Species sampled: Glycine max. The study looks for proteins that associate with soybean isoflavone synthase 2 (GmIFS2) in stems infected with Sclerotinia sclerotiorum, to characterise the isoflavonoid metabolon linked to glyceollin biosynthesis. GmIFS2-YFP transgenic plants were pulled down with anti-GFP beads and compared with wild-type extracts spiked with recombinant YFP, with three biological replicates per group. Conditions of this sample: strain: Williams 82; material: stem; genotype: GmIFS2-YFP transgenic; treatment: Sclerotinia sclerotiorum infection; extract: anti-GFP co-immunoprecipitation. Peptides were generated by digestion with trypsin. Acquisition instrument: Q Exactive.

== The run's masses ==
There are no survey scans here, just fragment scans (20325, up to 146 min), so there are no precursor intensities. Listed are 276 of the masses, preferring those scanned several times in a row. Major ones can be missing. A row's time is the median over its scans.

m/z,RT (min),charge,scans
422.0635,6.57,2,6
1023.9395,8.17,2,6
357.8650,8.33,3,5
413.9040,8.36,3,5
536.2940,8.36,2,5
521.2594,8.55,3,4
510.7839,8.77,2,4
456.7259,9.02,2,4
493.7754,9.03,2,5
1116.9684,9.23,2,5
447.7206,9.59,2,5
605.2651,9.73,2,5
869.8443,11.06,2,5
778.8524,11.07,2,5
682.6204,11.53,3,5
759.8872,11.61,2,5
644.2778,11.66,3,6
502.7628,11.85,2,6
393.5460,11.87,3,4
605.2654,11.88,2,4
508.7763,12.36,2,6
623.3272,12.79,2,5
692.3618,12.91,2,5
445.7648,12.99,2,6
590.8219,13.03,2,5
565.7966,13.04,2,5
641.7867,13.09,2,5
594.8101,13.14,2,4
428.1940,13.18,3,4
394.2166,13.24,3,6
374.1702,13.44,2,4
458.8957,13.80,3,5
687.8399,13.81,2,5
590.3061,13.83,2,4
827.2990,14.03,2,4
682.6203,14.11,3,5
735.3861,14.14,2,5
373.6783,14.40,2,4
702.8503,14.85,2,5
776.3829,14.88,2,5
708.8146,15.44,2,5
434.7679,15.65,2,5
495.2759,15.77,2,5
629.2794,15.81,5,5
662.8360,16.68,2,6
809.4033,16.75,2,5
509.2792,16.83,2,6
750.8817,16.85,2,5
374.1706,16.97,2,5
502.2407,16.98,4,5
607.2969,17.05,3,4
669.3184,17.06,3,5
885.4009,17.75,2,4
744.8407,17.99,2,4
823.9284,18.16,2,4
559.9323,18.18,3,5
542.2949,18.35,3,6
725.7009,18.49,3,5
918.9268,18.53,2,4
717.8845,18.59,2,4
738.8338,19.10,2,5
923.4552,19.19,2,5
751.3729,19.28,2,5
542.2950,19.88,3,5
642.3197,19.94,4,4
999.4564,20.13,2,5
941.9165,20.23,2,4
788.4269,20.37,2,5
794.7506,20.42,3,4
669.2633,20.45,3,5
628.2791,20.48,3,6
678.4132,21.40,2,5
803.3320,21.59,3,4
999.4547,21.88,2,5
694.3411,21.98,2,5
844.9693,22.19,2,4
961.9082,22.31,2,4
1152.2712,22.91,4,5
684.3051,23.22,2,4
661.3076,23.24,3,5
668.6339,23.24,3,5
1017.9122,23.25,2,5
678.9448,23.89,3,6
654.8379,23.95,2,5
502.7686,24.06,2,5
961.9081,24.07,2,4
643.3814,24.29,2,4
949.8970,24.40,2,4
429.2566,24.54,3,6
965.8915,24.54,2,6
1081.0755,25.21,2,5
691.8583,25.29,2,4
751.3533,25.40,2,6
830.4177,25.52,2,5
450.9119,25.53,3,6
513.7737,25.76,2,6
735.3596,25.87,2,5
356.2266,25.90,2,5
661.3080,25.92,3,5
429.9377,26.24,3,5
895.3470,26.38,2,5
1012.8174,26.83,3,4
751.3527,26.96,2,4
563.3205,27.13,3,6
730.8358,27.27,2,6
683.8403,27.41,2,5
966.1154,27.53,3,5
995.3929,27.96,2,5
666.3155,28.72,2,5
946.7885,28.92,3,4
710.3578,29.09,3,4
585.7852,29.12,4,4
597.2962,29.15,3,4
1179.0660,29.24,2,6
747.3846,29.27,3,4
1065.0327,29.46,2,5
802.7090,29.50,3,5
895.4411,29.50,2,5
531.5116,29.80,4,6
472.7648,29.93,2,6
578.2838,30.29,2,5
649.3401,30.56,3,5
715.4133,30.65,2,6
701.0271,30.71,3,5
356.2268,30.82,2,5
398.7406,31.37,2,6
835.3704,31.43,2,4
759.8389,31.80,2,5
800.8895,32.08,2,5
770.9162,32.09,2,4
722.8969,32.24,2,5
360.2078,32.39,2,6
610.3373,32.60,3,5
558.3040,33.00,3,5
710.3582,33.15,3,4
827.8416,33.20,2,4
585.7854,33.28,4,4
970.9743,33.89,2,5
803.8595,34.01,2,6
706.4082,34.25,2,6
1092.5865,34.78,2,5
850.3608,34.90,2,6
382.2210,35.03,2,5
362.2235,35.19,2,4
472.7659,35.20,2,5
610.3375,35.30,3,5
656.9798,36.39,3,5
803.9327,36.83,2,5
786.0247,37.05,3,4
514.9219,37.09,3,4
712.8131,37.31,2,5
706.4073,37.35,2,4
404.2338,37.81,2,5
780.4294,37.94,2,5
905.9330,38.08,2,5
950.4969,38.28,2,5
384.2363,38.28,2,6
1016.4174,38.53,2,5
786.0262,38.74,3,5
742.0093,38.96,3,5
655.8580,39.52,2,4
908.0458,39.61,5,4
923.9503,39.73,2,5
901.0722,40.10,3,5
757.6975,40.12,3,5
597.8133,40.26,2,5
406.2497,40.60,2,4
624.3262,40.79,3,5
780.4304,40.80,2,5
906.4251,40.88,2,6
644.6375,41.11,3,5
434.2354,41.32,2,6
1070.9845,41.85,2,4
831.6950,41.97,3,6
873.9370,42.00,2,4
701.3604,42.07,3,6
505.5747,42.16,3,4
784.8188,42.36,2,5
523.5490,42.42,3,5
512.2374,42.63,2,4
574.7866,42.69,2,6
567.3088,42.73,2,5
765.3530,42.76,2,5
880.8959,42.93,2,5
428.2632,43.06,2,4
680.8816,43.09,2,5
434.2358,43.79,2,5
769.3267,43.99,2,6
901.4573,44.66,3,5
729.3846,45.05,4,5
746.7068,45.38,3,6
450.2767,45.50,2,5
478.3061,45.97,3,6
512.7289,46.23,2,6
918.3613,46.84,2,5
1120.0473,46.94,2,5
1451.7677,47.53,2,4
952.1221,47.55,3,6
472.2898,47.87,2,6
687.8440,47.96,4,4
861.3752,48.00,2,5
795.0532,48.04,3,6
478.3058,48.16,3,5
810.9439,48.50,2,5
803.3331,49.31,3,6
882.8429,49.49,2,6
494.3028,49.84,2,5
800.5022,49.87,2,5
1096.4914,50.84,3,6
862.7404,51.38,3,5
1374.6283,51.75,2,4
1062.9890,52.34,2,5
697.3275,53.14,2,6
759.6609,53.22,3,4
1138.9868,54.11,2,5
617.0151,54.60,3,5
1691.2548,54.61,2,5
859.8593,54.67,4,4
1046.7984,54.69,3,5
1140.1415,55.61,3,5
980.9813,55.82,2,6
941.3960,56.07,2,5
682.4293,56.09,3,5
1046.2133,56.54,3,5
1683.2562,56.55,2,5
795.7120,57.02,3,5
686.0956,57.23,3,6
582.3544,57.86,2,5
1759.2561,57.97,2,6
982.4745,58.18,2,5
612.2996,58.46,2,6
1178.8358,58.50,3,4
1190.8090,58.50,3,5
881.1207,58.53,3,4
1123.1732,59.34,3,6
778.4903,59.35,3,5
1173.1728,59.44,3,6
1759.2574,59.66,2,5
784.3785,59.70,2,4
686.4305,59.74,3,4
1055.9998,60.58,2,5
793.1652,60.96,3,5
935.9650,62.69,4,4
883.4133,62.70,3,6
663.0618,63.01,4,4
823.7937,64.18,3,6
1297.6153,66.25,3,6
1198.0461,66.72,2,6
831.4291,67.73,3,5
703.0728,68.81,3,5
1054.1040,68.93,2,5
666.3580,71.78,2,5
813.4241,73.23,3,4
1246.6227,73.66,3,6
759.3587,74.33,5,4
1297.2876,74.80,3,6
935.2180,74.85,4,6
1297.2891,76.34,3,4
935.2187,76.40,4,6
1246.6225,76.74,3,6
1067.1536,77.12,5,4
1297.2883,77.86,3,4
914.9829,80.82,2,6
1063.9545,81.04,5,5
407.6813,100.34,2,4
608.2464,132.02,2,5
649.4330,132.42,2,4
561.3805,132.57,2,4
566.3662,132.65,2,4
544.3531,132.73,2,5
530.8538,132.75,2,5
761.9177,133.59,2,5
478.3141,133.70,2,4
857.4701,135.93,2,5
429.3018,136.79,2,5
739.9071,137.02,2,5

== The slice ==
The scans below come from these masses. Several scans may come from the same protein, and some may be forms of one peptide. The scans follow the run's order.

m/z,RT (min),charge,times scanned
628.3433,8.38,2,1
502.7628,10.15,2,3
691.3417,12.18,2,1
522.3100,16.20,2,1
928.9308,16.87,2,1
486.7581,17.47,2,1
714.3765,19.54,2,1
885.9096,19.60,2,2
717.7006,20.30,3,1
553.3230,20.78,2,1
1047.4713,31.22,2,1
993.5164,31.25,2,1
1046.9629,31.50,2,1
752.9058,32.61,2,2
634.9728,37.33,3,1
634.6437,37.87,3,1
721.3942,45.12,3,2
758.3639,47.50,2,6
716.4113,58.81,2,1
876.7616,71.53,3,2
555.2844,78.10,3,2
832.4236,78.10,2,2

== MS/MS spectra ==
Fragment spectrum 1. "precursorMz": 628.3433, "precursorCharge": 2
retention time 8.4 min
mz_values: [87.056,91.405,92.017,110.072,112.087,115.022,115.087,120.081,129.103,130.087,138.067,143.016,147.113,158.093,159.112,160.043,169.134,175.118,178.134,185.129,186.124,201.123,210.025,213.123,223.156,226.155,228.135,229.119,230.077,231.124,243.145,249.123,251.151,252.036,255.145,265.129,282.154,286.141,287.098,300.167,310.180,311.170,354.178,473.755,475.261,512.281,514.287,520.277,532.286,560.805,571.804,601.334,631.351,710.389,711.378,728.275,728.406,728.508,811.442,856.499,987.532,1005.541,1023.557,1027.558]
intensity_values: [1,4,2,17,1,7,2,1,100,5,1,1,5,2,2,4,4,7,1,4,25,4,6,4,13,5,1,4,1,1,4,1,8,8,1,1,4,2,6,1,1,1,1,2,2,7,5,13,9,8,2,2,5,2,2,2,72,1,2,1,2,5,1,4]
Fragment ions:
112.087 Imm-R-17
158.093 y1-17
175.118 y1
201.123 a2
229.119 b2
230.077 internal-DGG
243.145 internal-GGK
286.141 b3
287.098 internal-DGGG
300.167 internal-GGGK
311.170 internal-PVGG
475.261 y5
514.287 y12^2
532.286 y6
571.804 y13^2
631.351 y7
710.389 y8-18
711.378 y8-17
728.406 y8
856.499 y9
1027.558 y12
Likeliest peptide: LDGGGKPVGGSVGR
ID confidence: 0.99
Could also be: none

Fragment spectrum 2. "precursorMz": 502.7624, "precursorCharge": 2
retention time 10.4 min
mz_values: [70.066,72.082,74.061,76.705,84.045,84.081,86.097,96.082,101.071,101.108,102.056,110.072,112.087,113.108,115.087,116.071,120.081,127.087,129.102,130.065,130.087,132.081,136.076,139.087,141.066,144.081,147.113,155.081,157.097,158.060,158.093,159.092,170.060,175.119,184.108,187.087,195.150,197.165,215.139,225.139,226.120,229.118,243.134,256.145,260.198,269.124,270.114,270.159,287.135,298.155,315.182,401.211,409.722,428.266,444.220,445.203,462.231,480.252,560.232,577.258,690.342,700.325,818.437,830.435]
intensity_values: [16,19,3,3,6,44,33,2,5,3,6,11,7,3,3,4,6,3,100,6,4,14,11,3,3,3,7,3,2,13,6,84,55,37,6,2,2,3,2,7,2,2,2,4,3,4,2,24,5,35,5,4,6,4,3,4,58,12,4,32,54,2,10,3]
Fragment ions:
74.061 Imm-T
84.045 Imm-E-18
84.081 Imm-K-17
86.097 Imm-L/I
101.108 Imm-K
102.056 Imm-E
112.087 Imm-R-17
158.093 y1-17
159.092 Imm-W
175.119 y1
229.118 internal-ID
287.135 y2-17
298.155 b2-17
315.182 b2
401.211 y7-17^2
409.722 y7^2
428.266 b3
444.220 y4-18
445.203 y4-17
462.231 y4
560.232 y5-17
577.258 y5
690.342 y6
818.437 y7
Likeliest peptide: WKIDGTER
ID confidence: 0.99
Could also be: none

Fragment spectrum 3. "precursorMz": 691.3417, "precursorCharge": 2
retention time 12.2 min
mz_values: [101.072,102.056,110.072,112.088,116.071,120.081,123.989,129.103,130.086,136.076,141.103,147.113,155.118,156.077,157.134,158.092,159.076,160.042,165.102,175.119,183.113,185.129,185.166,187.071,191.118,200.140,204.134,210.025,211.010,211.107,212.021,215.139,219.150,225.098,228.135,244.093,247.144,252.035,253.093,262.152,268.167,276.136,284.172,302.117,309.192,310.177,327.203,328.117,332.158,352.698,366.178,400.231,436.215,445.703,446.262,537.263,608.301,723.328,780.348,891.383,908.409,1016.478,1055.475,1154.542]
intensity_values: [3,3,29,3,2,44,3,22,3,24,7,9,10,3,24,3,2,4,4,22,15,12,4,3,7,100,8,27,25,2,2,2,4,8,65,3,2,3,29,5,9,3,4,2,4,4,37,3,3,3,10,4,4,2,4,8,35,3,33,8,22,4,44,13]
Fragment ions:
101.072 Imm-Q
112.088 Imm-R-17
120.081 Imm-F
158.092 y1-17
159.076 internal-DA-28
175.119 y1
187.071 internal-DA
200.140 a2
211.107 b2-17
219.150 internal-VF-28
228.135 b2
244.093 internal-GDA
247.144 internal-VF
262.152 y2
276.136 internal-FQ
309.192 b3-18
310.177 b3-17
327.203 b3
332.158 y3-17
436.215 y4
445.703 y9-18^2
537.263 y5
608.301 y6
723.328 y7
780.348 y8
891.383 y9-17
908.409 y9
1016.478 b10-17
1055.475 y10
1154.542 y11
Likeliest peptide: NLVFQGDATSSSR
ID confidence: 0.99
Could also be: none

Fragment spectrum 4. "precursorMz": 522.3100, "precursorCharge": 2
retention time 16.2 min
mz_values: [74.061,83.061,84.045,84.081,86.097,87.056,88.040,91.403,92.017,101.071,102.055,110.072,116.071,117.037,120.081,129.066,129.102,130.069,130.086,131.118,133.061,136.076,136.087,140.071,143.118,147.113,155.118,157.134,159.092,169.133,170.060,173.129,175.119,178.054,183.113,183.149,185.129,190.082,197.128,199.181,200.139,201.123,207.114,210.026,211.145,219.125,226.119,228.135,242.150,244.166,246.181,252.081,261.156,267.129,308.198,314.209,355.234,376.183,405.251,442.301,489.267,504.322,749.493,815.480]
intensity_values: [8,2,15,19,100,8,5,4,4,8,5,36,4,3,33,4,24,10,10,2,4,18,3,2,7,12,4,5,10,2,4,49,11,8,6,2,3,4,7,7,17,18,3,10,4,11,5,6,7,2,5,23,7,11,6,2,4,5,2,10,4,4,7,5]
Fragment ions:
84.045 Imm-Q-17
84.081 Imm-K-17
86.097 Imm-L/I
87.056 Imm-N
88.040 Imm-D
101.071 Imm-Q
129.102 y1-18
130.086 y1-17
147.113 y1
173.129 a2
183.113 b2-18
201.123 b2
261.156 y2
314.209 b3
355.234 internal-ILQ
376.183 y3
489.267 y4
Likeliest peptide: SIILQIDNK
ID confidence: 0.99
Could also be: none

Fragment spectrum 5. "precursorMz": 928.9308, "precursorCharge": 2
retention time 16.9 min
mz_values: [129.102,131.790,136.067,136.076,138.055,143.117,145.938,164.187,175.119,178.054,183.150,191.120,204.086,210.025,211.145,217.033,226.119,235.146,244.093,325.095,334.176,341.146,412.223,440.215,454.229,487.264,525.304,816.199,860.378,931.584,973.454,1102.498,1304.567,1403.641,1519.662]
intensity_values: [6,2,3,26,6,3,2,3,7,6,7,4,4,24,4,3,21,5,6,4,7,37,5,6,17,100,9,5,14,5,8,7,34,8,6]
Fragment ions:
175.119 y1
183.150 a2
211.145 b2
226.119 internal-PQ
244.093 internal-QD
341.146 internal-PQD
440.215 internal-PQDV
454.229 b4
487.264 y5
860.378 y8
973.454 y9
1102.498 y10
1304.567 y12
1403.641 y13
Likeliest peptide: LPQDVSDEIEEDPTGGR
ID confidence: 0.99
Could also be: none

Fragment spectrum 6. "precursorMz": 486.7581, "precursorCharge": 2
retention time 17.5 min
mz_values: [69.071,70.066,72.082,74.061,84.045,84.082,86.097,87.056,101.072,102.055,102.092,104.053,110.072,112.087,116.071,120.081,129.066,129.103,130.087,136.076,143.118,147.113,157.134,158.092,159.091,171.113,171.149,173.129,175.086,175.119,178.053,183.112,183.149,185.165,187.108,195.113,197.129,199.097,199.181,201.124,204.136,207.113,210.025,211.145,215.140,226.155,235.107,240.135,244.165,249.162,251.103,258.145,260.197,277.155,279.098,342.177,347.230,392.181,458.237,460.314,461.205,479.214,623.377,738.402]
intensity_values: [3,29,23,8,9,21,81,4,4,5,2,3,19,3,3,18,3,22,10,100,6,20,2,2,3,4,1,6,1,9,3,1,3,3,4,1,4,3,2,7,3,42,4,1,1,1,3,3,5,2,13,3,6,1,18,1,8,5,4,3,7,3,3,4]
Fragment ions:
84.082 Imm-K-17
86.097 Imm-L/I
129.103 y1-18
130.087 y1-17
136.076 Imm-Y
147.113 y1
173.129 internal-LS-28
183.112 internal-LS-18
201.124 internal-LS
207.113 a2
235.107 b2
249.162 internal-YL-28
251.103 internal-YD-28
260.197 y2
277.155 internal-YL
279.098 internal-YD
347.230 y3
392.181 internal-DYL
460.314 y4
479.214 internal-DYLS
623.377 y5
738.402 y6
Likeliest peptide: AYDYLSIK
ID confidence: 0.90
Could also be: none

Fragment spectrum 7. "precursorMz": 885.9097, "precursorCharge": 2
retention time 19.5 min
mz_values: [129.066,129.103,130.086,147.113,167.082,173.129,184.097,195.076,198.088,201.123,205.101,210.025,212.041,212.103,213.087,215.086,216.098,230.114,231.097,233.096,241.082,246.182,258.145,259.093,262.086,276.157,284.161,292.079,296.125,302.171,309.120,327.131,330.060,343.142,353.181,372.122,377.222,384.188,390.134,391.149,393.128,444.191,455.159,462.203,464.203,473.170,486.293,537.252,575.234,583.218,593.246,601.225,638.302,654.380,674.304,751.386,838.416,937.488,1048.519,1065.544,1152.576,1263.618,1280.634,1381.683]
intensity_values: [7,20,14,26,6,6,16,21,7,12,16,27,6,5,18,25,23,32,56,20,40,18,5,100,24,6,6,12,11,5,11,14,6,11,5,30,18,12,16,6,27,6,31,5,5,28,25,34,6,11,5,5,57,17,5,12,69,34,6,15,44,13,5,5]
Fragment ions:
129.103 y1-18
130.086 y1-17
147.113 y1
173.129 internal-SI-28
198.088 internal-QS-18
201.123 internal-SI
205.101 internal-MT-28
212.103 internal-TQ-18
215.086 internal-MT-18
216.098 internal-QS
230.114 internal-TQ
231.097 a2
233.096 internal-MT
241.082 b2-18
246.182 y2
259.093 b2
262.086 internal-TC[Carbamidomethyl]
284.161 internal-SIT-18
292.079 internal-C[Carbamidomethyl]M
302.171 internal-SIT
372.122 b3-18
377.222 y3
390.134 b3
391.149 internal-C[Carbamidomethyl]MV
393.128 internal-TC[Carbamidomethyl]M
462.203 internal-SITC[Carbamidomethyl]
473.170 b4-18
537.252 y4
601.225 b5-18
638.302 y5
751.386 y6
838.416 y7
937.488 y8
1048.519 y9-17
1065.544 y9
1152.576 y10
1263.618 y11-17
1280.634 y11
1381.683 y12
Likeliest peptide: EEMTQSQVSITC[Carbamidomethyl]MVK
ID confidence: 0.99
Could also be: none

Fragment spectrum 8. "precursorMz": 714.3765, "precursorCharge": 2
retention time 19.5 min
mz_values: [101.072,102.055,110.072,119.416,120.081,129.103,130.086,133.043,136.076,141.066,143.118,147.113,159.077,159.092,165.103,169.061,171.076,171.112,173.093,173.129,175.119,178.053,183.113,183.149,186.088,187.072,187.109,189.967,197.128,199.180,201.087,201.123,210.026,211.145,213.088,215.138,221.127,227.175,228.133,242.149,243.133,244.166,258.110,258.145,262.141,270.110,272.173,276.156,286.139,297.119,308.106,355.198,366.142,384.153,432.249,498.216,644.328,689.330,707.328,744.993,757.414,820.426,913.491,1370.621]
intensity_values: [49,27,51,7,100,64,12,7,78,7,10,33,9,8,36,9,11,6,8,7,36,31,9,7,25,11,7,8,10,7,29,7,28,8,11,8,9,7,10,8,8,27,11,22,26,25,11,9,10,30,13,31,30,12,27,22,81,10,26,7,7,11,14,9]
Fragment ions:
101.072 Imm-Q
102.055 a1
129.103 y1-18
130.086 y1-17
147.113 y1
159.077 a2
169.061 b2-18
187.072 b2
258.145 internal-SIG
262.141 y2
270.110 internal-PDG
286.139 internal-DGI
297.119 b3-18
384.153 b4-18
432.249 y4
498.216 b5-17
644.328 y6
757.414 y7
Likeliest peptide: EGQSIGVIPDGIDK
ID confidence: 0.99
Could also be: none

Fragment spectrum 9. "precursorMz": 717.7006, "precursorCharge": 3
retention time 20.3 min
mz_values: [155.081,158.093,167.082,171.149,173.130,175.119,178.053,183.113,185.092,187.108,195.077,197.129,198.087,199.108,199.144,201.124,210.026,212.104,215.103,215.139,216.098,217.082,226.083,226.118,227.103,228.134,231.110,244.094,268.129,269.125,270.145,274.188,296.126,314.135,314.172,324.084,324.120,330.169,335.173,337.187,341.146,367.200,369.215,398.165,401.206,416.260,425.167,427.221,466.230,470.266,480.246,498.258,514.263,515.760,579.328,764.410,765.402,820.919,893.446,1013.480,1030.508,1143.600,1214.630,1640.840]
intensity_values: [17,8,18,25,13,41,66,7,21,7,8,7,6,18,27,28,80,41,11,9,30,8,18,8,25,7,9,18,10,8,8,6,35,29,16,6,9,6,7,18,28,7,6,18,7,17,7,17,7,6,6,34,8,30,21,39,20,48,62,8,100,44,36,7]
Fragment ions:
158.093 y1-17
175.119 y1
269.125 internal-GPN
296.126 internal-EPS-18
314.135 internal-EPS
314.172 internal-ELA
330.169 internal-SEL
341.146 internal-PNE
398.165 internal-GPNE
401.206 internal-SELA
416.260 y4
427.221 internal-PSEL
498.258 internal-PSELA
515.760 y9^2
579.328 y5
764.410 y7
820.919 y15^2
893.446 y8
1013.480 y9-17
1030.508 y9
1143.600 y10
1214.630 y11
1640.840 y15
Likeliest peptide: IGPNEPSELAIHENAYGLAR
ID confidence: 0.90
Could also be: none

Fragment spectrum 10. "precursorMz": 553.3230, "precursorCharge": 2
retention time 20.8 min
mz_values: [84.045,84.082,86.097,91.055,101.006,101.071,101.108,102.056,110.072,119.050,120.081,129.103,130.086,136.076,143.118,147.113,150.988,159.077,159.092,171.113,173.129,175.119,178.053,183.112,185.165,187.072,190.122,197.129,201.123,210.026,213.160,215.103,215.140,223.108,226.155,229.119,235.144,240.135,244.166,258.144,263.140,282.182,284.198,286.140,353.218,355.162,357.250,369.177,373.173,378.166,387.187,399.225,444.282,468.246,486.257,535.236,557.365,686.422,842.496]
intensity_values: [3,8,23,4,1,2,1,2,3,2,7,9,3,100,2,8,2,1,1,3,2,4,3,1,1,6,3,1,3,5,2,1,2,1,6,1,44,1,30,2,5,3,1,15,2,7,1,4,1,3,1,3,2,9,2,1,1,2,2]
Fragment ions:
84.082 Imm-K-17
86.097 Imm-L/I
101.108 Imm-K
129.103 y1-18
130.086 y1-17
136.076 Imm-Y
143.118 internal-AV-28
147.113 y1
159.077 internal-DA-28
171.113 internal-AV
173.129 internal-LS-28
183.112 internal-LS-18
185.165 internal-VL-28
187.072 internal-DA
201.123 internal-LS
213.160 internal-VL
215.103 internal-VD
226.155 y2-18
235.144 a2
244.166 y2
263.140 b2
284.198 internal-AVL
286.140 internal-VDA
357.250 y3
378.166 b3
399.225 internal-DAVL
444.282 y4
557.365 y5
842.496 y8
Likeliest peptide: YVDAVLSIPK via the M+1 peak
ID confidence: 0.99
Could also be: none

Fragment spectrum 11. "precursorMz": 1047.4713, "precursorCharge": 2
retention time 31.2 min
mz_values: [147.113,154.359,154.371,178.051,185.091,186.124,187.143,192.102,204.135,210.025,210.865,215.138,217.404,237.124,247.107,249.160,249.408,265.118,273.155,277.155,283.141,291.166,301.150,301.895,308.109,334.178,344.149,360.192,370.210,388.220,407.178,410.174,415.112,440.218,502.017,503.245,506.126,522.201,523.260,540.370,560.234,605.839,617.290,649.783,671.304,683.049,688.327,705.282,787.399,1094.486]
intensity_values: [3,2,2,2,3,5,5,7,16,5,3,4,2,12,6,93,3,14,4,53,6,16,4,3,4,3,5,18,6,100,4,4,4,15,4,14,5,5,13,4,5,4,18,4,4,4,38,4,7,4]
Fragment ions:
147.113 y1
185.091 internal-PS
186.124 y2-18
187.143 internal-TI-28
204.135 y2
215.138 internal-TI
237.124 internal-YT-28
247.107 internal-YT-18
249.160 a2
265.118 internal-YT
273.155 y3-18
277.155 b2
291.166 y3
308.109 internal-C[Carbamidomethyl]F
370.210 y4-18
388.220 y4
407.178 internal-C[Carbamidomethyl]FV
440.218 b3
503.245 y5
522.201 internal-DC[Carbamidomethyl]FV
523.260 b4-18
617.290 y6
671.304 y7-17
688.327 y7
787.399 y8
1094.486 y10
Likeliest peptide: YIYTIDDDC[Carbamidomethyl]FVANDPSGK via the M+1 peak
ID confidence: 0.99
Could also be: none

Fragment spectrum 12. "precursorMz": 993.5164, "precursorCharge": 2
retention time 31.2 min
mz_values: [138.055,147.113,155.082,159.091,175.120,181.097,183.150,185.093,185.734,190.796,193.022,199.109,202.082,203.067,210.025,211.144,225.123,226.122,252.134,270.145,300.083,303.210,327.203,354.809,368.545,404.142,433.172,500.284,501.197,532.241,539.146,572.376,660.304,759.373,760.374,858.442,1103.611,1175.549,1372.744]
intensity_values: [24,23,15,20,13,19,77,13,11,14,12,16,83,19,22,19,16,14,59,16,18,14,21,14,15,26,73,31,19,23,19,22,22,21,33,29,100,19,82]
Fragment ions:
147.113 y1
202.082 b2
252.134 internal-PTA-18
270.145 internal-PTA
300.083 b3-17
327.203 internal-VAGV
404.142 b4
433.172 internal-PGYD
501.197 b5
532.241 internal-PGYDV
572.376 y6
1103.611 y11
1372.744 y14
Likeliest peptide: NSDSPLPTAPGYDVAGVVVK
ID confidence: 0.90
Could also be: none

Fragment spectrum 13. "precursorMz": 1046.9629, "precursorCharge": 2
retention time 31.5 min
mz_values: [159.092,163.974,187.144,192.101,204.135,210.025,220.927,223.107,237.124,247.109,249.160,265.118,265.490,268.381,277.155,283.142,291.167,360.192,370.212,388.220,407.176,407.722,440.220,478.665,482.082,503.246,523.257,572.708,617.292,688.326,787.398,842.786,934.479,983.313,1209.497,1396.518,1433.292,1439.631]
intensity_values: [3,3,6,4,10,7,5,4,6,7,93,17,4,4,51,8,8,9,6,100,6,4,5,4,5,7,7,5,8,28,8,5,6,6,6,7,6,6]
Fragment ions:
204.135 y2
237.124 internal-YT-28
247.109 internal-YT-18
249.160 a2
265.118 internal-YT
277.155 b2
291.167 y3
370.212 y4-18
388.220 y4
407.176 internal-C[Carbamidomethyl]FV
440.220 b3
503.246 y5
523.257 b4-18
617.292 y6
688.326 y7
787.398 y8
Likeliest peptide: YIYTIDDDC[Carbamidomethyl]FVANDPSGK
ID confidence: 0.99
Could also be: none

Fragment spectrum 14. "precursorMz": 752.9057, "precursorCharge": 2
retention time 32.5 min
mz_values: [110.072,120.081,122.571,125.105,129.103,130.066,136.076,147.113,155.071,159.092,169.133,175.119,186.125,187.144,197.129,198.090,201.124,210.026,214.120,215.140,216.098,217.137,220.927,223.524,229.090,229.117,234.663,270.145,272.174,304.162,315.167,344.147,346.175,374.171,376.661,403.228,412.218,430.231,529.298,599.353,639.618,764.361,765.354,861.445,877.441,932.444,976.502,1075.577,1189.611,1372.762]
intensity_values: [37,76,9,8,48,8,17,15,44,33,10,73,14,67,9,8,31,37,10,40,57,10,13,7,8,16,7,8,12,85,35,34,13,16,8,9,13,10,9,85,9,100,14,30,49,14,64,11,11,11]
Fragment ions:
120.081 Imm-F
175.119 y1
186.125 internal-NV-28
187.144 a2
197.129 b2-18
214.120 internal-NV
215.140 b2
216.098 internal-TN
304.162 y2
315.167 internal-TNV
346.175 internal-PTF
374.171 y6-17^2
412.218 b4-18
430.231 b4
529.298 b5
764.361 y6
877.441 y7
976.502 y8
1075.577 y9
1189.611 y10
Likeliest peptide: TLTNVVIPTFDER
ID confidence: 0.99
Could also be: none

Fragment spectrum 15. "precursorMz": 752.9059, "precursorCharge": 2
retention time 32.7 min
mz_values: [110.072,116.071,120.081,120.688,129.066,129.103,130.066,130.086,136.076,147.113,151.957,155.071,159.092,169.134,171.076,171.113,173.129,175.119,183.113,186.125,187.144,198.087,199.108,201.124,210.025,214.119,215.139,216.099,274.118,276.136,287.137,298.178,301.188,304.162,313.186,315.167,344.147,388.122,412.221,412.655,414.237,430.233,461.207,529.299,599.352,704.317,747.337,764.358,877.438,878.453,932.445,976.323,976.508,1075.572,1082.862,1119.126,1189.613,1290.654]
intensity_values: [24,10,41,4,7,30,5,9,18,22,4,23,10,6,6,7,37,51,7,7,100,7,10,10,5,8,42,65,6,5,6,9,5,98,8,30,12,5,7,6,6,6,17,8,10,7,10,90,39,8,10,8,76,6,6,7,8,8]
Same precursor as scan 14 and at about the same time. Recurring here: scan 14's b5, y1, y2, y6, y7, y8, y9 and y10.
Fragment ions:
120.081 Imm-F
171.113 internal-PT-28
175.119 y1
186.125 internal-NV-28
187.144 a2
198.087 internal-TN-18
199.108 internal-PT
214.119 internal-NV
215.139 b2
216.099 internal-TN
287.137 y2-17
298.178 b3-18
304.162 y2
313.186 internal-NVV
315.167 internal-TNV
412.221 b4-18
414.237 internal-TNVV
430.233 b4
461.207 internal-PTFD
529.299 b5
747.337 y6-17
764.358 y6
877.438 y7
976.508 y8
1075.572 y9
1189.613 y10
1290.654 y11
Likeliest peptide: TLTNVVIPTFDER
ID confidence: 0.99
Could also be: none

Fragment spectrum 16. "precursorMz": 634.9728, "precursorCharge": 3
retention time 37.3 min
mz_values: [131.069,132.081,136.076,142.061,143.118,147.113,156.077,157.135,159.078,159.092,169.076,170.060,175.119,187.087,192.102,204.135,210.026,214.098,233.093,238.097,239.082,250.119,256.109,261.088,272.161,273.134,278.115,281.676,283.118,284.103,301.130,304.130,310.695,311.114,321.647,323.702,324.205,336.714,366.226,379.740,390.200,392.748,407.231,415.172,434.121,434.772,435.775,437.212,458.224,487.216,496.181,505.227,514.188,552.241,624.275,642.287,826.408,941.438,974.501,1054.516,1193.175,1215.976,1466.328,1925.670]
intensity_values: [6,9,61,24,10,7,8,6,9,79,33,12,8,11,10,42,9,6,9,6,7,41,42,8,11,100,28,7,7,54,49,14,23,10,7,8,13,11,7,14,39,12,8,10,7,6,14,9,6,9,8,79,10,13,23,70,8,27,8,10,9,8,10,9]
Fragment ions:
136.076 Imm-Y
147.113 y1
159.078 internal-TG
159.092 Imm-W
204.135 y2
250.119 internal-NY-28
272.161 internal-TGL
273.134 a2
278.115 internal-NY
283.118 b2-18
284.103 b2-17
301.130 b2
321.647 y6^2
390.200 y4
415.172 b3
437.212 internal-DAIH
487.216 y5-18
505.227 y5
624.275 y6-18
642.287 y6
826.408 y8
941.438 y9
1054.516 y10
Likeliest peptide: NWNYTGLIDAIHN[Deamidated]GEGK
ID confidence: 0.99
Could also be: none

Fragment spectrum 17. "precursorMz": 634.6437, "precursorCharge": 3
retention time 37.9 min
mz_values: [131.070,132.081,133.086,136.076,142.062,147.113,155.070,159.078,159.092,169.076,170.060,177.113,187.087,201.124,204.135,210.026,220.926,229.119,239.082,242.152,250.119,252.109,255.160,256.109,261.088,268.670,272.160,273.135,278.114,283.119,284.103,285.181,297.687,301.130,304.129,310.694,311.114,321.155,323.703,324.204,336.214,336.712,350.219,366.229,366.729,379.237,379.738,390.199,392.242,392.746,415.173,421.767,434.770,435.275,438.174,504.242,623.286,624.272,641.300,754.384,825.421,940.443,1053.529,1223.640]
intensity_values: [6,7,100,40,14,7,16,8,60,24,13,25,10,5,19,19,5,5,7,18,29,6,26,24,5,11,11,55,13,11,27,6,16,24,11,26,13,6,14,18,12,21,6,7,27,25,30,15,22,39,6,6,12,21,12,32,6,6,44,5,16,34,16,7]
Against scan 16, the neutral mass is about 0.99 Da lighter. Recurring here: that scan's b2, b3, y1, y2 and y4. Moved by the same mass, divided by the ion's charge: scan 16's y5 to 504.242, y6 to 641.300, y6^2 to 321.155, y8 to 825.421, y9 to 940.443.
Fragment ions:
136.076 Imm-Y
147.113 y1
159.092 Imm-W
187.087 y4-17^2
204.135 y2
272.160 internal-TGL
273.135 a2
283.119 b2-18
284.103 b2-17
301.130 b2
321.155 y6^2
390.199 y4
415.173 b3
438.174 internal-HNGE
504.242 y5
623.286 y6-18
624.272 y6-17
641.300 y6
754.384 y7
825.421 y8
940.443 y9
1053.529 y10
1223.640 y12
Likeliest peptide: NWNYTGLIDAIHNGEGK
ID confidence: 0.99
Could also be: none

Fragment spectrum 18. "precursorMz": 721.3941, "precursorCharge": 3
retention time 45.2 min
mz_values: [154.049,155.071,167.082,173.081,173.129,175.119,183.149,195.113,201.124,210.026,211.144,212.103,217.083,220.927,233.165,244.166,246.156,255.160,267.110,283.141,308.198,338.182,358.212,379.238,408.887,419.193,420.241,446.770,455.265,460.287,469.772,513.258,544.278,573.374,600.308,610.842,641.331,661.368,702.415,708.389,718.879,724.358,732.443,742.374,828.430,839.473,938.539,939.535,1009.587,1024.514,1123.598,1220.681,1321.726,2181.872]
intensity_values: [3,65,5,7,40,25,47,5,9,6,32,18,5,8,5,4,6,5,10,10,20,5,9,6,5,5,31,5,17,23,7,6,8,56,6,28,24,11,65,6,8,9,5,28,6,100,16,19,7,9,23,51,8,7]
Fragment ions:
173.129 a2
175.119 y1
183.149 internal-LP-28
195.113 internal-PP
201.124 b2
211.144 internal-LP
212.103 internal-PN
217.083 internal-DT
246.156 y2
267.110 internal-HE
283.141 internal-PNA
308.198 internal-LPP
358.212 internal-PLF
420.241 y7^2
455.265 internal-PPLF
460.287 y4
469.772 y8^2
544.278 internal-PLFAD
573.374 y5
610.842 y11^2
641.331 internal-PPLFAD
661.368 y12^2
702.415 y6
718.879 y13^2
839.473 y7
938.539 y8
1009.587 y9
1220.681 y11
1321.726 y12
Likeliest peptide: SLPPLFADTPNAVHELTIAR
ID confidence: 0.99
Could also be: none

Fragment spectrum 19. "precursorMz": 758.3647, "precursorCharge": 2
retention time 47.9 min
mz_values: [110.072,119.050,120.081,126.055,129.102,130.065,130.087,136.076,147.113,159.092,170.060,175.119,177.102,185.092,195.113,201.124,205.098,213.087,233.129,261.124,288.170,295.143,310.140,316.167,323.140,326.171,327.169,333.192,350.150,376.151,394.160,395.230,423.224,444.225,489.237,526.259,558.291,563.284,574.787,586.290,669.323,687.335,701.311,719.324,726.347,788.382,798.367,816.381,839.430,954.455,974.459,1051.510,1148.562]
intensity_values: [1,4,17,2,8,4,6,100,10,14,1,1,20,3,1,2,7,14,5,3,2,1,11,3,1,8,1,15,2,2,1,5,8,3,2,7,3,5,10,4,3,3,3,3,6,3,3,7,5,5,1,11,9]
Fragment ions:
120.081 Imm-F
129.102 y1-18
130.087 y1-17
136.076 Imm-Y
147.113 y1
159.092 Imm-W
177.102 a2
185.092 internal-PD-28
195.113 internal-PP
205.098 b2
213.087 internal-PD
233.129 internal-YP-28
261.124 internal-YP
310.140 internal-PPD
316.167 y2-17
326.171 internal-PDI
333.192 y2
350.150 b3-18
376.151 internal-YTE-18
394.160 internal-YTE
423.224 internal-PPDI
444.225 y3-18
489.237 internal-PDIY
526.259 y8^2
563.284 y4
574.787 y9^2
586.290 internal-PPDIY
687.335 internal-PPDIYT
719.324 internal-PDIYTE
726.347 y5
839.430 y6
954.455 y7
1051.510 y8
1148.562 y9
Likeliest peptide: GFYPPDIYTEWK
ID confidence: 0.99
Could also be: none

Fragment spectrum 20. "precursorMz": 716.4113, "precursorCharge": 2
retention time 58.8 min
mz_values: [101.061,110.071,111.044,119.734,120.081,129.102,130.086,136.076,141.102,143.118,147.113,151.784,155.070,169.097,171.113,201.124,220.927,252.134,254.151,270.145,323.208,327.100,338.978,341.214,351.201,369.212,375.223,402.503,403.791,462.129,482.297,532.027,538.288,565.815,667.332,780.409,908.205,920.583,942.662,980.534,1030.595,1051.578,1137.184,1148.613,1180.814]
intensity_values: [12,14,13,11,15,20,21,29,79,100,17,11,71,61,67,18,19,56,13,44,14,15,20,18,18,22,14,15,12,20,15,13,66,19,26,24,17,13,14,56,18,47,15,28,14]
Fragment ions:
129.102 y1-18
130.086 y1-17
136.076 Imm-Y
141.102 internal-PA-28
143.118 a2
147.113 y1
169.097 internal-PA
171.113 b2
201.124 internal-TV
252.134 internal-PAT-18
270.145 internal-PAT
369.212 internal-PATV
375.223 y3
482.297 internal-PATVL
538.288 y4
565.815 y10-18^2
667.332 y5
780.409 y6
980.534 y8
1051.578 y9
1148.613 y10
Likeliest peptide: GIIPATVLEYLDK
ID confidence: 0.99
Could also be: none

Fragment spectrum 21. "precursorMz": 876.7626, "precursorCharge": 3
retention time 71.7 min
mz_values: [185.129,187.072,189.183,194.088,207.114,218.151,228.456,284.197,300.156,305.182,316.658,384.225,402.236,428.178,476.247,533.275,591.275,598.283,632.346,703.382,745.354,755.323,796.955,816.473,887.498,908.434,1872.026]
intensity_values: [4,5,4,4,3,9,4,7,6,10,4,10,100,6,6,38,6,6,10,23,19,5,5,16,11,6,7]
Fragment ions:
185.129 internal-LA
187.072 internal-DA
218.151 y2
284.197 internal-LAV
300.156 internal-LAD
305.182 y3
384.225 y4-18
402.236 y4
533.275 y5
598.283 b7-18
632.346 y6
703.382 y7
745.354 b8-18
816.473 y8
887.498 y9
Likeliest peptide: VATASDAFVELADAC[Carbamidomethyl]GYALAVMPSAK
ID confidence: 0.90
Could also be: none

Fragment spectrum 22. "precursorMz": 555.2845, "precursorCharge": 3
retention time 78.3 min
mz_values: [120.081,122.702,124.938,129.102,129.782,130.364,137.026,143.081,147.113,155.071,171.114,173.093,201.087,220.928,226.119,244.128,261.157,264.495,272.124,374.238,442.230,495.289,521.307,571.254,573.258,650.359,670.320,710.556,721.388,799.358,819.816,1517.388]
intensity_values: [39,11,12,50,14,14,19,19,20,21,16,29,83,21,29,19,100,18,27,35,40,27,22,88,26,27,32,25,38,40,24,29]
Fragment ions:
120.081 Imm-F
129.102 y1-18
147.113 y1
244.128 y2-17
261.157 y2
272.124 internal-EAA
374.238 y3
521.307 y4
650.359 y5
721.388 y6
Likeliest peptide: MGLEAAVEAAAEFLNK
ID confidence: 0.90
Could also be: none

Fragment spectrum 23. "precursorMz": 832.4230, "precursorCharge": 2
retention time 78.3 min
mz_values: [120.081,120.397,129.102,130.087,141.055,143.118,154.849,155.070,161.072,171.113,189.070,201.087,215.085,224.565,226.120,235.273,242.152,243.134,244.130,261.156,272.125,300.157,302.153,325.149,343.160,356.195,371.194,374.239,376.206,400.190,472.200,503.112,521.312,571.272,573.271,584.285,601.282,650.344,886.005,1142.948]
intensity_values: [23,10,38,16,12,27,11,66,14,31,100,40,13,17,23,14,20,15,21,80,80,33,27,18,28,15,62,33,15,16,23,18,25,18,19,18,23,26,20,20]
The same neutral mass as scan 22, in a different charge state and at about the same time. The peaks in common include scan 22's y2, y3, y4 and y5.
Fragment ions:
120.081 Imm-F
129.102 y1-18
130.087 y1-17
161.072 a2
189.070 b2
242.152 internal-AAV
244.130 y2-17
261.156 y2
272.125 internal-EAA
300.157 internal-GLE
302.153 b3
343.160 internal-EAAA
371.194 internal-GLEA
374.239 y3
521.312 y4
573.271 b6
650.344 y5
Likeliest peptide: MGLEAAVEAAAEFLNK
ID confidence: 0.90
Could also be: none

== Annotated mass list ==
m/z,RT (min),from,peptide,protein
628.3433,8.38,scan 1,LDGGGKPVGGSVGR,Legume lectin domain-containing protein (A0A0R0EBT5)
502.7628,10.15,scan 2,WKIDGTER,-
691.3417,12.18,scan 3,NLVFQGDATSSSR,Legume lectin domain-containing protein (A0A0R0EBT5)
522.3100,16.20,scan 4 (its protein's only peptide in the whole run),SIILQIDNK,dynamin GTPase (I1LVI3) (rests on one peptide)
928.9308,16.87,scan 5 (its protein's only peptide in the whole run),LPQDVSDEIEEDPTGGR,DNA damage-binding protein 1 (I1NJ61) (rests on one peptide)
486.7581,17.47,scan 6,AYDYLSIK,PCI domain-containing protein (I1KRD4)
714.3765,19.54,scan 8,EGQSIGVIPDGIDK,"Ferredoxin--NADP reductase, chloroplastic (I1JCG8)"
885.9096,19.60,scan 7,EEMTQSQVSITC[Carbamidomethyl]MVK,-
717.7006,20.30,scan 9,IGPNEPSELAIHENAYGLAR,Fructose-bisphosphate aldolase (I1MB71)
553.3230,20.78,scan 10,YVDAVLSIPK via the M+1 peak,UDP-arabinopyranose mutase (C6TAB7)
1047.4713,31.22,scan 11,YIYTIDDDC[Carbamidomethyl]FVANDPSGK via the M+1 peak,UDP-arabinopyranose mutase (C6TAB7)
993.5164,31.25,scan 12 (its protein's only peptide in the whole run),NSDSPLPTAPGYDVAGVVVK,Enoyl reductase (ER) domain-containing protein (I1MLW9) (rests on one peptide)
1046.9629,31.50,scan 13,YIYTIDDDC[Carbamidomethyl]FVANDPSGK,UDP-arabinopyranose mutase (C6TAB7)
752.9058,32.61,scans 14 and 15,TLTNVVIPTFDER,Patatin (I1KJJ3)
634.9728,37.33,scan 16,NWNYTGLIDAIHN[Deamidated]GEGK,pyruvate decarboxylase (A0A0R0F259)
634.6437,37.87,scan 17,NWNYTGLIDAIHNGEGK,pyruvate decarboxylase (A0A0R0F259)
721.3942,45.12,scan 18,SLPPLFADTPNAVHELTIAR,PCI domain-containing protein (I1KRD4)
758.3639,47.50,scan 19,GFYPPDIYTEWK,-
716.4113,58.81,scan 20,GIIPATVLEYLDK,Patatin (I1KJJ3)
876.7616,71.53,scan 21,VATASDAFVELADAC[Carbamidomethyl]GYALAVMPSAK,pyruvate decarboxylase (A0A0R0F259)
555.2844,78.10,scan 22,MGLEAAVEAAAEFLNK,pyruvate decarboxylase (A0A0R0F259)
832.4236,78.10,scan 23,MGLEAAVEAAAEFLNK,pyruvate decarboxylase (A0A0R0F259)

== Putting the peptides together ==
- Scans 1 and 3: 2 peptides of Legume lectin domain-containing protein (LOC100305701, A0A0R0EBT5). These scans cover residues 23-35 and 42-55 of its 235 residues.
- Scans 6 and 18: 2 peptides of PCI domain-containing protein (LOC100803720, I1KRD4). These scans cover residues 43-62 and 194-201 of its 267 residues.
- Scans 10, 11 and 13: 2 peptides of UDP-arabinopyranose mutase (LOC100803287, C6TAB7). These scans cover residues 99-116 and 193-202 of its 357 residues.
- Scans 14, 15 and 20: 2 peptides of Patatin (LOC100802647, I1KJJ3). These scans cover residues 47-59 and 155-167 of its 407 residues.
- Scans 16, 17, 21, 22 and 23: 3 peptides of pyruvate decarboxylase (LOC100782747, A0A0R0F259). These scans cover residues 238-253, 267-292 and 531-547 of its 608 residues.